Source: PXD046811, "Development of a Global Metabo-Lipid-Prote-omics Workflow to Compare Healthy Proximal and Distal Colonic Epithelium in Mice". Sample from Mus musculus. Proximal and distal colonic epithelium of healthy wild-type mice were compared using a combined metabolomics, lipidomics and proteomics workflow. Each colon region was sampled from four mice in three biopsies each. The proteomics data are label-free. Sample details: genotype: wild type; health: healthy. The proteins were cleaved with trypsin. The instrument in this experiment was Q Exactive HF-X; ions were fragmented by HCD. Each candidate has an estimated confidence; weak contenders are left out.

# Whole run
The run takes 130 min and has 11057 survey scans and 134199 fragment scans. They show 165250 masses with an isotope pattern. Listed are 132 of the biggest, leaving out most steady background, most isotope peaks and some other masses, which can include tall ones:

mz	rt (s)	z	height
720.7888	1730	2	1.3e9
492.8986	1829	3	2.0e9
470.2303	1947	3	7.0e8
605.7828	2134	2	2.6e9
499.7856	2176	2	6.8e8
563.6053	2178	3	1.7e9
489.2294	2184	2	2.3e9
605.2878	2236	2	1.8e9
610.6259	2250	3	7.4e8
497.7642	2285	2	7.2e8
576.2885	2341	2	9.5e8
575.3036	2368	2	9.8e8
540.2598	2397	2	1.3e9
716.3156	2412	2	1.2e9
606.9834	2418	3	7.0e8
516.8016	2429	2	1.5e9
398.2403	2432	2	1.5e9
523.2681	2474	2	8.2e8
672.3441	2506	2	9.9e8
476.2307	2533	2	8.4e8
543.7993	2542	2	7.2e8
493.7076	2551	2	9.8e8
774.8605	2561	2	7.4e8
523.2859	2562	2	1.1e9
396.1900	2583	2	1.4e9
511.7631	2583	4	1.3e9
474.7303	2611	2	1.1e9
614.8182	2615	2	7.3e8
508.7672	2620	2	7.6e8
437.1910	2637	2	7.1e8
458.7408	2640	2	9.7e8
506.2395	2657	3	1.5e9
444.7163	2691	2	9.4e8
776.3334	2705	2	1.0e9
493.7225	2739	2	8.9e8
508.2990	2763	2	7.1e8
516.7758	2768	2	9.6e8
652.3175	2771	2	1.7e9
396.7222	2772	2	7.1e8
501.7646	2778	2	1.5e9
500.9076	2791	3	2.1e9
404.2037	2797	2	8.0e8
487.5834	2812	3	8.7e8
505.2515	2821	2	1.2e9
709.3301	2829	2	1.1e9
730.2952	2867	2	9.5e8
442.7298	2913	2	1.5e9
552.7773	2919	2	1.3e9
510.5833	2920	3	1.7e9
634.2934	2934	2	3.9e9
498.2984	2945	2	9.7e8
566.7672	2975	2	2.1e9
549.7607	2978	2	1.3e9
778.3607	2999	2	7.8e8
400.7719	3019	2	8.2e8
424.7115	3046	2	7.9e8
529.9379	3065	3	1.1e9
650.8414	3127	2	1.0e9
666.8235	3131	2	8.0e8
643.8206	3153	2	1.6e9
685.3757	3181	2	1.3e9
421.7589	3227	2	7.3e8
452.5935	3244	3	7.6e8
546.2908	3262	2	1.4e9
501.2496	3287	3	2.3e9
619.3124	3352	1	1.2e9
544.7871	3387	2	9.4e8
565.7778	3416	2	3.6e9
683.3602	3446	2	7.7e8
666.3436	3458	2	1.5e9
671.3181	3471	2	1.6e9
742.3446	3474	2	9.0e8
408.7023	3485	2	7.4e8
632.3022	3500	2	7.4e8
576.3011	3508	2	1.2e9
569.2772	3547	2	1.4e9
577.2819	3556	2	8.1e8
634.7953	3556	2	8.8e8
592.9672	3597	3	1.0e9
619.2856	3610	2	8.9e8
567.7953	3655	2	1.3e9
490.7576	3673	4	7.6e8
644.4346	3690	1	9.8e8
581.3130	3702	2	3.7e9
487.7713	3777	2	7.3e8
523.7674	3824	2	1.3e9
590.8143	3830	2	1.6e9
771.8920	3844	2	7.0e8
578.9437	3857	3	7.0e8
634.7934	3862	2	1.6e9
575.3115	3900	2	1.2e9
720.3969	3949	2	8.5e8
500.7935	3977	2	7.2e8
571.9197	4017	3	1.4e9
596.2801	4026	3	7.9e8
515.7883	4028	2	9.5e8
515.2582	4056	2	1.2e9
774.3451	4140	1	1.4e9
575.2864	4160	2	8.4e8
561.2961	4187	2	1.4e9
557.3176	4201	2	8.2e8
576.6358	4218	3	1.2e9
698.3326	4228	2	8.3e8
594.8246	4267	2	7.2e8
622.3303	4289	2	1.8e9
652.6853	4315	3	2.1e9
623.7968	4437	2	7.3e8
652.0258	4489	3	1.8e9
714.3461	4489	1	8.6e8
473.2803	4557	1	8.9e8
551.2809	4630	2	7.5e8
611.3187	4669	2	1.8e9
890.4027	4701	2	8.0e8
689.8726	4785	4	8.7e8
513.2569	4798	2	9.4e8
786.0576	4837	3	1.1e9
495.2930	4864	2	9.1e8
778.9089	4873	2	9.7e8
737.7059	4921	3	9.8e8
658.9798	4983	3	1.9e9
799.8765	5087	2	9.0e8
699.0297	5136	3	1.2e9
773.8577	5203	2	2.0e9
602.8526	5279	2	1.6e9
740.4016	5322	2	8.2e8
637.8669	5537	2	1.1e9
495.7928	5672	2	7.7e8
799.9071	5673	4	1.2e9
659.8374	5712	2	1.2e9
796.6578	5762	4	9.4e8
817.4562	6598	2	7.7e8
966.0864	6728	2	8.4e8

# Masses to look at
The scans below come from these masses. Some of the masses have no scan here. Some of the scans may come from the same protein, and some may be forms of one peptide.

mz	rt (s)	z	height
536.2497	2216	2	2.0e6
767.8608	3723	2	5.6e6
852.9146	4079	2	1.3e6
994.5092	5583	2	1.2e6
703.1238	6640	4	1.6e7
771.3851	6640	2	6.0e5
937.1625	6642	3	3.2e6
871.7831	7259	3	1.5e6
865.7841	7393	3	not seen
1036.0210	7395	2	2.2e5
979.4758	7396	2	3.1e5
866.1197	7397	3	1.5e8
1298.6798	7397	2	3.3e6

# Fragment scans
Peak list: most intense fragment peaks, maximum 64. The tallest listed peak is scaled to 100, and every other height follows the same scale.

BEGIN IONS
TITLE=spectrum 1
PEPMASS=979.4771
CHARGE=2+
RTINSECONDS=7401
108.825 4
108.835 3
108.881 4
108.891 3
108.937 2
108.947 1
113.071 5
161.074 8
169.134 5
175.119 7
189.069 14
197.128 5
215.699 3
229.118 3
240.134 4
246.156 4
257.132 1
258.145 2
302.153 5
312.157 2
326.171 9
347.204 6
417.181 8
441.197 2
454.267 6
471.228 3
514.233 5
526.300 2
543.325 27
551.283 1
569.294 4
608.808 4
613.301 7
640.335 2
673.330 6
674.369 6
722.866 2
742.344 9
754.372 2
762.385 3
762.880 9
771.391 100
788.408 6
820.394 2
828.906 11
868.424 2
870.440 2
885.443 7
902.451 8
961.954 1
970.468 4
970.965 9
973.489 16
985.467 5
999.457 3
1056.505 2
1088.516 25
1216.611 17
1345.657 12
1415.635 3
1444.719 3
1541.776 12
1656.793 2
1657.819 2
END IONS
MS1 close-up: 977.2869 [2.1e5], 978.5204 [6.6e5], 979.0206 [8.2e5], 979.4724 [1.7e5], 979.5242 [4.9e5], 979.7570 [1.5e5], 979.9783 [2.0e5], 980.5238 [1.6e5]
Peak labels: {"771.391": "y14^2", "543.325": "y5", "1088.516": "y10", "1216.611": "y11", "973.489": "y9", "189.069": "b2", "1345.657": "y12", "1541.776": "y14", "828.906": "y15^2", "742.344": "b7", "326.171": "internal-LDP", "762.880": "y14-17^2", "970.965": "p-17^2", "902.451": "y8", "161.074": "a2", "417.181": "b4", "175.119": "y1", "613.301": "b6", "885.443": "y16^2", "788.408": "y7", "673.330": "y12^2", "347.204": "y3", "674.369": "y6", "454.267": "internal-PVEK", "169.134": "internal-PV-28", "985.467": "b9", "302.153": "b3", "197.128": "internal-PV", "514.233": "b5", "608.808": "y11^2", "569.294": "internal-PVEKD", "970.468": "p-18^2", "246.156": "y2", "240.134": "internal-EK-18", "762.385": "y14-18^2", "1415.635": "b13", "229.118": "internal-LD", "1444.719": "y13", "441.197": "internal-DPVE", "1056.505": "b10", "312.157": "internal-DPV", "722.866": "y13^2", "820.394": "y15-17^2", "1656.793": "y15", "870.440": "b8", "640.335": "internal-PVEKDA", "526.300": "y5-17", "258.145": "internal-EK"}
Assignment: GMLDPVEKDANNMPVTAR
Match probability: 0.99
From: a variant or close relative of Peroxiredoxin-6 (Prdx6, O08709)

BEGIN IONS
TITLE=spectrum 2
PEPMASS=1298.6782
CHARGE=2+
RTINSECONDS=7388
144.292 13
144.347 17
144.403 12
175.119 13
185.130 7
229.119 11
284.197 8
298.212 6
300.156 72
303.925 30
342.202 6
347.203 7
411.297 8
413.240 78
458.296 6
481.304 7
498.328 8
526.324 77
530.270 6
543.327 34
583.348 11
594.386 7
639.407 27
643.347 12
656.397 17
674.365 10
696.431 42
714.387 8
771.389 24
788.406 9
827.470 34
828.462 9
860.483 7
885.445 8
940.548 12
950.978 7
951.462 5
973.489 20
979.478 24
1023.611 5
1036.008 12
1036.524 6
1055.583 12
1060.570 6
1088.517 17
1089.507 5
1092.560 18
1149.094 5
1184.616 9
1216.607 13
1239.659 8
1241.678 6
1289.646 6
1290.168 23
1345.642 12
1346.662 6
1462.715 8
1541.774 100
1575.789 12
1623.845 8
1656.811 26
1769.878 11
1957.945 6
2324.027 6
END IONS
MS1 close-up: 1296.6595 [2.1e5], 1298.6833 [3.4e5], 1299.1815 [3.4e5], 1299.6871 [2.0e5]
Relative to scan 1, the neutral mass is about 638.40 Da heavier. The two peak together, so the shorter may have broken off the longer in the ion source. The peaks in common include scan 1's y9, y10, y11, y12, y14, y14^2, y15 and y16^2. Moved by the same mass: scan 1's b2 to 827.470 (b8 here), b3 to 940.548 (b9 here), b4 to 1055.583 (b10 here), b9 to 1623.845 (b15 here).
Peak labels: {"1541.774": "y14", "413.240": "b4", "526.324": "b5", "300.156": "b3", "696.431": "b7", "543.327": "y5", "827.470": "b8", "639.407": "b6", "1656.811": "y15", "979.478": "y18^2", "771.389": "y14^2", "1290.168": "p-17^2", "973.489": "y9", "1092.560": "y20^2", "1088.517": "y10", "1216.607": "y11", "175.119": "y1", "1055.583": "b10", "1036.008": "y19^2", "1345.642": "y12", "940.548": "b9", "229.119": "b2", "1769.878": "y16", "674.365": "y6", "788.406": "y7", "1184.616": "y22^2", "284.197": "internal-LLG", "411.297": "internal-LAIL", "498.328": "a5", "885.445": "y16^2", "1623.845": "b15", "347.203": "y3", "185.130": "internal-LA", "950.978": "y17^2", "1957.945": "y18", "298.212": "internal-LAI", "1149.094": "y21^2"}
Assignment: DLAILLGMLDPVEKDANNMPVTAR
Match probability: 0.99
From: a variant or close relative of Peroxiredoxin-6 (Prdx6, O08709)

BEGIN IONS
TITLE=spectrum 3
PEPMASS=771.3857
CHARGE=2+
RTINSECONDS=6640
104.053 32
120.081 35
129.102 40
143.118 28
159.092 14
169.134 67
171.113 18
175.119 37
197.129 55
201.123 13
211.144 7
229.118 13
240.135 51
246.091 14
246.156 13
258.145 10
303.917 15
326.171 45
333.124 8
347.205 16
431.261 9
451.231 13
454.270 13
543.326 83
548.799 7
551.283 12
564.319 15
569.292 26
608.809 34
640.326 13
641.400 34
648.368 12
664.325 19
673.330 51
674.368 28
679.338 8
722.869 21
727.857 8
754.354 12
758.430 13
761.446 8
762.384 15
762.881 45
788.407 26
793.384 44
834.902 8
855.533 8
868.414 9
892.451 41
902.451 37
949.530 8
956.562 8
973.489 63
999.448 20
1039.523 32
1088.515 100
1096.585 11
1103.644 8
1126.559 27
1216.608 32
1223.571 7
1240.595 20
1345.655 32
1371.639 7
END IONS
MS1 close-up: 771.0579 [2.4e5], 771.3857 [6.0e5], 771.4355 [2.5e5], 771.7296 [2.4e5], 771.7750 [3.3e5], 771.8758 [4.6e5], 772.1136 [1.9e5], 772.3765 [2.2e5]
Against scan 1, the neutral mass is about 416.18 Da lighter. Recurring here: scan 1's y8, y9, y10, y11, y11^2, y12, y12^2 and y13^2. Moved by the same mass: that scan's b9 to 569.292 (b5 here), b10 to 640.326 (b6 here), b13 to 999.448 (b9 here).
Peak labels: {"1088.515": "y10", "543.326": "y5", "169.134": "a2", "973.489": "y9", "197.129": "b2", "673.330": "y12^2", "240.135": "internal-EK-18", "326.171": "b3", "762.881": "p-17^2", "175.119": "y1", "902.451": "y8", "608.809": "y11^2", "104.053": "immonium M", "1216.608": "y11", "1345.655": "y12", "674.368": "y6", "569.292": "b5", "788.407": "y7", "722.869": "y13^2", "999.448": "b9", "664.325": "y12-18^2", "347.205": "y3", "762.384": "p-18^2", "246.091": "internal-NM", "454.270": "b4", "640.326": "b6", "229.118": "internal-VE", "201.123": "internal-VT", "246.156": "y2", "551.283": "b5-18", "258.145": "internal-EK", "868.414": "b8"}
Assignment: PVEKDANNMPVTAR
Match probability: 0.90
From: a variant or close relative of Peroxiredoxin-6 (Prdx6, O08709)

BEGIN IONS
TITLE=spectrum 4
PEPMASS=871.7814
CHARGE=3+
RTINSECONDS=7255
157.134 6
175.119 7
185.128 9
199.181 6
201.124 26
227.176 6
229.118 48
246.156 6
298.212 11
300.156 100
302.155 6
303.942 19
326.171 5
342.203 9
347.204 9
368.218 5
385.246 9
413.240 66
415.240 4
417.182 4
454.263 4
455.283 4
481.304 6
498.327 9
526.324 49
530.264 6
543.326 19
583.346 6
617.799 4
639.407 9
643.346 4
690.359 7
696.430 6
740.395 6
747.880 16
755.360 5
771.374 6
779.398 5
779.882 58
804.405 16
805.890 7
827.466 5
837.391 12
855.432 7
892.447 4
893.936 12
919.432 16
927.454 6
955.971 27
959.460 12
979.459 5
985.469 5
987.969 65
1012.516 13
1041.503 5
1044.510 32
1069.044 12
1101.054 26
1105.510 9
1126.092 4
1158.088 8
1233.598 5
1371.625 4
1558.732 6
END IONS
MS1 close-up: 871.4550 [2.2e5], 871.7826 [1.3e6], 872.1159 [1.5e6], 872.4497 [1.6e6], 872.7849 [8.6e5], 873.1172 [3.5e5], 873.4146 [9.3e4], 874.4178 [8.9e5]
Against scan 2, the neutral mass is about 16.98 Da heavier. Recurring here: scan 2's b4, b5, b6, b7, b8, y1, y3 and y5. Shifted by that mass, divided by the ion's charge: that scan's y11 to 1233.598, y14^2 to 779.882, y16^2 to 893.936, y17^2 to 959.460, y18^2 to 987.969.
Peak labels: {"300.156": "b3", "413.240": "b4", "987.969": "y18^2", "779.882": "y14^2", "526.324": "b5", "229.118": "b2", "1044.510": "y19^2", "955.971": "y18-64^2", "201.124": "a2", "1101.054": "y20^2", "543.326": "y5", "919.432": "y8", "804.405": "y7", "747.880": "y14-64^2", "1012.516": "y19-64^2", "893.936": "y16^2", "959.460": "y17^2", "837.391": "y15^2", "298.212": "internal-LAI", "385.246": "a4", "185.128": "internal-LA", "347.204": "y3", "498.327": "a5", "639.407": "b6", "855.432": "y8-64", "175.119": "y1", "690.359": "y6", "199.181": "internal-IL-28", "771.374": "y14-17^2", "927.454": "y17-64^2", "302.155": "internal-LGM", "696.430": "b7", "227.176": "internal-IL", "157.134": "internal-LA-28", "246.156": "y2", "979.459": "y18-17^2", "1041.503": "y10-64", "1233.598": "y11", "326.171": "internal-LDP", "827.466": "b8", "417.182": "internal-GMLD", "415.240": "internal-LLGM", "454.263": "internal-PVEK"}
Assignment: DLAILLGMLDPVEKDAN[+0.9840]NM[+15.9949]PVTAR
Match probability: 0.95
From: a variant or close relative of Peroxiredoxin-6 (Prdx6, O08709)

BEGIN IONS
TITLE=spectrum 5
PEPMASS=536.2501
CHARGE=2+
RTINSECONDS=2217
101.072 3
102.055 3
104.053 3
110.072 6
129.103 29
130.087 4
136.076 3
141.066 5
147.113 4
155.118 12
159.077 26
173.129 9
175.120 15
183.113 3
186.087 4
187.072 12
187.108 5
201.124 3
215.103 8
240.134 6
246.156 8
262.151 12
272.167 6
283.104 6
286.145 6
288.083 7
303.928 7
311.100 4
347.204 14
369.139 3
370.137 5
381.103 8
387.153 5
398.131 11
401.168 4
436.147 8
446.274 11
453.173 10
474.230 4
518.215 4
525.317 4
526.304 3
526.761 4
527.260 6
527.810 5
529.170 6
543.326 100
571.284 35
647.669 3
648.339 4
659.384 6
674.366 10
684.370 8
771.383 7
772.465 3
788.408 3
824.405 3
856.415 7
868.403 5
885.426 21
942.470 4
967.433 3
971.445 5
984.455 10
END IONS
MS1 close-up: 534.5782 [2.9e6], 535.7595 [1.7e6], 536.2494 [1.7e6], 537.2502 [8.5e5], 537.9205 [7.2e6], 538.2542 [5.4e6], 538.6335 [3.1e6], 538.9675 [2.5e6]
Peak labels: {"543.326": "y5", "159.077": "a2", "885.426": "y8", "175.120": "y1", "347.204": "y3", "187.072": "b2", "446.274": "y4", "398.131": "b4", "674.366": "y6", "173.129": "internal-VT-28", "246.156": "y2", "381.103": "b4-17", "771.383": "y7", "272.167": "y5^2", "283.104": "b3-18", "529.170": "b5", "868.403": "y8-17", "370.137": "a4", "525.317": "y5-18", "186.087": "internal-AN", "201.124": "internal-VT", "526.304": "y5-17", "104.053": "immonium M", "183.113": "internal-VT-18"}
Assignment: DANN[-17.0265]MPVTAR
Match probability: 0.40
Also possible: DAN[-17.0265]NMPVTAR [0.30]
Positional isomers that this scan does not fully resolve.
From: a variant or close relative of Peroxiredoxin-6 (Prdx6, O08709), if the peptide is right

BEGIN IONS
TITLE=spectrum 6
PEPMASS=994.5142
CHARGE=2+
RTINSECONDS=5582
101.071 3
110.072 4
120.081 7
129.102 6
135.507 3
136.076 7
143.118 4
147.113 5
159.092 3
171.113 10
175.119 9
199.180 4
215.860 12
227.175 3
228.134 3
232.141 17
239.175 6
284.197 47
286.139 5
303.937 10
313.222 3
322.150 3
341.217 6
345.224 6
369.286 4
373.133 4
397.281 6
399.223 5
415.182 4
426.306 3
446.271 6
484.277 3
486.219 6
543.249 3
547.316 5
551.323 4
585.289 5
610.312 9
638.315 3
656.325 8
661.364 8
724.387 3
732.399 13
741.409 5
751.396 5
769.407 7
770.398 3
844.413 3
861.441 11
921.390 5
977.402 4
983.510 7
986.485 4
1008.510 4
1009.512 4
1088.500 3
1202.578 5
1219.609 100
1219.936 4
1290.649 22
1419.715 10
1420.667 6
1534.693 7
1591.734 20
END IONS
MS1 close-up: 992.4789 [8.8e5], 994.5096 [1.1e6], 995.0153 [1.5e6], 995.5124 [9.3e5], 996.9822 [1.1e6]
Peak labels: {"1219.609": "y11", "284.197": "b3", "1290.649": "y12", "1591.734": "y15", "232.141": "y2", "732.399": "y7", "861.441": "y8", "171.113": "b2", "610.312": "y11^2", "175.119": "y1", "661.364": "y6", "769.407": "b8", "120.081": "immonium F", "446.271": "y4", "397.281": "b4", "345.224": "y3", "547.316": "y5", "741.409": "a8", "751.396": "b8-18", "1202.578": "y11-17", "399.223": "internal-LLGD", "286.139": "internal-LGD", "551.323": "b6-18", "415.182": "internal-LGDE", "199.180": "internal-LL-28", "143.118": "a2", "369.286": "a4", "373.133": "internal-GDEA", "1009.512": "y9+i", "1008.510": "y9", "844.413": "y8-17", "227.175": "internal-LL"}
Assignment: GLLLGDEAPNFEANTTIGR
Match probability: 0.99
From: Peroxiredoxin-6 (Prdx6, O08709)

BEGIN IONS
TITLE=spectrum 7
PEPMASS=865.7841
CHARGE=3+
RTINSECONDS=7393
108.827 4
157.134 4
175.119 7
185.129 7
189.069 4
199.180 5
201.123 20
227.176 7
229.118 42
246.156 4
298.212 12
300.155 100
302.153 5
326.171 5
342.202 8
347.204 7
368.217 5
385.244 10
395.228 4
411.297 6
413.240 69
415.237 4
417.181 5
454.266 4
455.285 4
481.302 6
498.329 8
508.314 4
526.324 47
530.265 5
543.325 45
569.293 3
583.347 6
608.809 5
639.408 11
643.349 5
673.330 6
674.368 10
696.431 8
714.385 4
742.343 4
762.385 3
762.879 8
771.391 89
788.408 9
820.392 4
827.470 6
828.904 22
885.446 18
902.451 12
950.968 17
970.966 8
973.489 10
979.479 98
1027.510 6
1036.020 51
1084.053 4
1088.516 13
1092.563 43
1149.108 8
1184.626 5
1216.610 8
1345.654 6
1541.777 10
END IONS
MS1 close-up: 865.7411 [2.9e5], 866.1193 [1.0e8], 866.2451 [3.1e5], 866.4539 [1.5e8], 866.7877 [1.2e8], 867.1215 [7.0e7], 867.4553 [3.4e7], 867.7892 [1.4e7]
Peak labels: none
Assignment: no confident match

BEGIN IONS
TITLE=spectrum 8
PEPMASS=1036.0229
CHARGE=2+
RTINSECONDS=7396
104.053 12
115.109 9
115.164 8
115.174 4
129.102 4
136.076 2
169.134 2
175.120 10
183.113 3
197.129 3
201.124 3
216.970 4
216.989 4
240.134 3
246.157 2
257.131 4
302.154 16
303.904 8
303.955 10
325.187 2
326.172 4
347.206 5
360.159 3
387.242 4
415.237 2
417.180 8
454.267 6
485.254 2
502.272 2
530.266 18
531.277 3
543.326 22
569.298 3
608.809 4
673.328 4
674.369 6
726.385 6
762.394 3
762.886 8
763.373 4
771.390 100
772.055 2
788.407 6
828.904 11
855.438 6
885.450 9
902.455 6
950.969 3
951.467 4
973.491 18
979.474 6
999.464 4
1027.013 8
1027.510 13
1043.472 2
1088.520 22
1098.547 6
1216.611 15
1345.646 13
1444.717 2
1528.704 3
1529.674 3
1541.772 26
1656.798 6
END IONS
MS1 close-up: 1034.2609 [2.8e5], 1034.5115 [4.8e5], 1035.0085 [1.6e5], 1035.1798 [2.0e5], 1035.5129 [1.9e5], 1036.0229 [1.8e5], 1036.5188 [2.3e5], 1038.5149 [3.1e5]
Relative to scan 1, this peptide measures about 113.09 Da heavier. The two peak together, so the shorter may have broken off the longer in the ion source. Recurring here: that scan's y12, y12^2, y13, y14, y14^2, y15, y15^2 and y16^2. Moved by the same mass: scan 1's b2 to 302.154 (b3 here), b3 to 415.237 (b4 here), b4 to 530.266 (b5 here), b6 to 726.385 (b7 here), b7 to 855.438 (b8 here).
Peak labels: {"771.390": "y14^2", "1541.772": "y14", "1088.520": "y10", "543.326": "y5", "530.266": "b5", "973.491": "y9", "302.154": "b3", "1216.611": "y11", "1027.510": "p-17^2", "1345.646": "y12", "104.053": "immonium M", "828.904": "y15^2", "175.120": "y1", "885.450": "y16^2", "417.180": "internal-GMLD", "762.886": "y14-17^2", "1027.013": "p-18^2", "788.407": "y7", "855.438": "b8", "1098.547": "b10", "454.267": "internal-PVEK", "674.369": "y6", "726.385": "b7", "902.455": "y8", "979.474": "y18^2", "1656.798": "y15", "347.206": "y3", "673.328": "y12^2", "326.172": "internal-LDP", "608.809": "y11^2", "951.467": "y17^2+i", "387.242": "a4", "360.159": "internal-MLD", "950.969": "y17^2", "1528.704": "b14", "762.394": "y14-18^2", "183.113": "internal-VT-18", "201.124": "internal-VT", "197.129": "internal-PV", "502.272": "a5", "415.237": "b4", "1444.717": "y13", "169.134": "internal-PV-28", "246.157": "y2"}
Assignment: LGMLDPVEKDANNMPVTAR
Match probability: 0.99
From: a variant or close relative of Peroxiredoxin-6 (Prdx6, O08709)

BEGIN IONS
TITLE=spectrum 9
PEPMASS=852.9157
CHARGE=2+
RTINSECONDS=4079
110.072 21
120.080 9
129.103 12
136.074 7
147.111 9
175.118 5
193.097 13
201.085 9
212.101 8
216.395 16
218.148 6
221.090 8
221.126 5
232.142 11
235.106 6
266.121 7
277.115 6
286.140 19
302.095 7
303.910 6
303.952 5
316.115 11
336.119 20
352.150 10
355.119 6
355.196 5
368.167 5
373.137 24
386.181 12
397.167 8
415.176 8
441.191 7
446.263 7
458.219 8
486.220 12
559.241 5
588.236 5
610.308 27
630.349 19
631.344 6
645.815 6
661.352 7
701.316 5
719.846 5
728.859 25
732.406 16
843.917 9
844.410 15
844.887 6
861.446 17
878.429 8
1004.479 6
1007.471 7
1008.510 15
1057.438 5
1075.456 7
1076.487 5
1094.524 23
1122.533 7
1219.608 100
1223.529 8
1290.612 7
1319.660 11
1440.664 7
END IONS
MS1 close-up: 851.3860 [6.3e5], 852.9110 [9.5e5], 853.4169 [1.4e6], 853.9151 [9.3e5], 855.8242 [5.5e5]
Against scan 6, this peptide measures about 283.20 Da lighter. Recurring here: that scan's y2, y4, y6, y7, y8, y9, y11 and y11^2. Shifted by that mass: scan 6's b8 to 486.220 (b5 here).
Peak labels: {"1219.608": "y11", "610.308": "y11^2", "373.137": "internal-GDEA", "286.140": "b3", "861.446": "y8", "732.406": "y7", "1008.510": "y9", "844.410": "p-17^2", "486.220": "b5", "232.142": "y2", "316.115": "internal-DEA", "843.917": "p-18^2", "201.085": "internal-EA", "120.080": "immonium F", "415.176": "b4", "212.101": "internal-PN", "397.167": "b4-18", "661.352": "y6", "1122.533": "y10", "446.263": "y4", "645.815": "y12^2", "175.118": "y1"}
Assignment: LGDEAPNFEANTTIGR
Match probability: 0.99
From: Peroxiredoxin-6 (Prdx6, O08709)

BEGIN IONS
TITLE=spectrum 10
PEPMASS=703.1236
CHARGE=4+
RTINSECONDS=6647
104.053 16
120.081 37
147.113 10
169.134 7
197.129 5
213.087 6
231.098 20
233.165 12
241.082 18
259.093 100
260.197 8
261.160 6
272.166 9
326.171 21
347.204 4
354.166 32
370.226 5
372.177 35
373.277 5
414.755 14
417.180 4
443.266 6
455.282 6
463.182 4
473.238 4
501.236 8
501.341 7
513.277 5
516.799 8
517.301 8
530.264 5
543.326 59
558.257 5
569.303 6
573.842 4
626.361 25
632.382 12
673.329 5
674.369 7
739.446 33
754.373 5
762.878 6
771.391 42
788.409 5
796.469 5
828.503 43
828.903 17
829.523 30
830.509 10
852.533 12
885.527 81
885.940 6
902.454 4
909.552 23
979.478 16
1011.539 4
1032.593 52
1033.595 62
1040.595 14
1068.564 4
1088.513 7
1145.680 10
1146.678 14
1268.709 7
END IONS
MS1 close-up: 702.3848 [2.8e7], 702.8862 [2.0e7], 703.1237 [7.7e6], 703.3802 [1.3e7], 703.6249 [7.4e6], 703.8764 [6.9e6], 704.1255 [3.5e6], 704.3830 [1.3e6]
Against scan 2, the neutral mass is about 213.12 Da heavier. The peaks in common include that scan's y3, y5, y6, y7, y10, y14^2 and y18^2. Moved by the same mass: that scan's b3 to 513.277 (b5 here), b4 to 626.361 (b6 here), b5 to 739.446 (b7 here), b6 to 852.533 (b8 here), b7 to 909.552 (b9 here).
Peak labels: {"543.326": "y5", "771.391": "y14^2", "739.446": "b7", "626.361": "b6", "909.552": "b9", "326.171": "internal-LDP", "828.903": "y15^2", "104.053": "immonium M", "979.478": "y18^2", "1040.595": "b10", "852.533": "b8", "272.166": "y5^2", "1088.513": "y10", "674.369": "y6", "1268.709": "b12", "762.878": "y14-17^2", "455.282": "b9^2", "673.329": "y12^2", "513.277": "b5", "370.226": "b7^2", "788.409": "y7", "417.180": "internal-GMLD", "1068.564": "b20^2", "902.454": "y8", "1011.539": "b19^2", "347.204": "y3"}
Assignment: GRDLAILLGMLDPVEKDANNMPVTAR
Match probability: 0.99
From: a variant or close relative of Peroxiredoxin-6 (Prdx6, O08709)
Another precursor seems to contribute: EEIFGPVMQILK (2+), giving y1 147.113, b2 259.093, y2 260.197, b3 372.177, y4 501.341, y5 632.382, y7 828.503, y8 885.527, y9 1032.593, y10 1145.680

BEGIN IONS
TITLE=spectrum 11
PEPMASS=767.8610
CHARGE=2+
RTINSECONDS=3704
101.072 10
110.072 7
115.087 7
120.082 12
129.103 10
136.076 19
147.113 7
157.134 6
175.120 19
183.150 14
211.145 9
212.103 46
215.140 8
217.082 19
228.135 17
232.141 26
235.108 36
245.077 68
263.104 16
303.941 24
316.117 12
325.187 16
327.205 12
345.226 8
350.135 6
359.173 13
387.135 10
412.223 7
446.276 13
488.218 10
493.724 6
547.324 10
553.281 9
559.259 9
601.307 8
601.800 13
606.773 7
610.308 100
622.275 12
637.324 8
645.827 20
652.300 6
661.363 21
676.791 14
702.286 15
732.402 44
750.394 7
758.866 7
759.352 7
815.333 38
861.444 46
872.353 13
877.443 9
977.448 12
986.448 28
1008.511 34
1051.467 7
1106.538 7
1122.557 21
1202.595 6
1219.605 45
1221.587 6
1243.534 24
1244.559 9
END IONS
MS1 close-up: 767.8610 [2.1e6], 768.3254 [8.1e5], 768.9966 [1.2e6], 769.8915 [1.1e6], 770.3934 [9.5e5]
Relative to scan 9, this peptide measures about 170.11 Da lighter. The peaks in common include that scan's y6, y7, y8, y9, y10, y11, y11^2 and y12^2. Moved by the same mass: scan 9's b5 to 316.117 (b3 here).
Peak labels: {"610.308": "y11^2", "245.077": "b2", "861.444": "y8", "212.103": "internal-PN", "1219.605": "y11", "732.402": "y7", "1008.511": "y9", "232.141": "y2", "1122.557": "y10", "661.363": "y6", "645.827": "y12^2", "175.120": "y1", "217.082": "a2", "359.173": "internal-PNF", "446.276": "y4", "601.800": "y11-17^2", "316.117": "b3", "120.082": "immonium F", "488.218": "internal-PNFE", "547.324": "y5", "215.140": "internal-TI", "637.324": "y12-17^2", "601.307": "y11-18^2", "345.226": "y3", "759.352": "p-17^2", "758.866": "p-18^2", "1202.595": "y11-17"}
Assignment: DEAPNFEANTTIGR
Match probability: 0.99
From: Peroxiredoxin-6 (Prdx6, O08709)

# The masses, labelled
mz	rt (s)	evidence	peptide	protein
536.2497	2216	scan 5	DANN[-17.0265]MPVTAR (only a guess)	a variant or close relative of Prdx6, if the peptide is right
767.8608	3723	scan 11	DEAPNFEANTTIGR	Prdx6
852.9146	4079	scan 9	LGDEAPNFEANTTIGR	Prdx6
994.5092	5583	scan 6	GLLLGDEAPNFEANTTIGR	Prdx6
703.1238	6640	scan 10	GRDLAILLGMLDPVEKDANNMPVTAR	a variant or close relative of Prdx6
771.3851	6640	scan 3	PVEKDANNMPVTAR	a variant or close relative of Prdx6
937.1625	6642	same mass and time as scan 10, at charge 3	GRDLAILLGMLDPVEKDANNMPVTAR	a variant or close relative of Prdx6
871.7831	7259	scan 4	DLAILLGMLDPVEKDAN[+0.9840]NM[+15.9949]PVTAR	a variant or close relative of Prdx6
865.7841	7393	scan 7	not assigned	-
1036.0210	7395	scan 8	LGMLDPVEKDANNMPVTAR	a variant or close relative of Prdx6
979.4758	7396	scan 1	GMLDPVEKDANNMPVTAR	a variant or close relative of Prdx6
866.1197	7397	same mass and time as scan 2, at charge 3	DLAILLGMLDPVEKDANNMPVTAR	a variant or close relative of Prdx6
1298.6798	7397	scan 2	DLAILLGMLDPVEKDANNMPVTAR	a variant or close relative of Prdx6

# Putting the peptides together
- Scans 1, 2, 3, 4, 6, 8, 9, 10 and 11: 8 peptides of Peroxiredoxin-6 (Prdx6, O08709) or of its close relatives. Scan 5 may belong here too.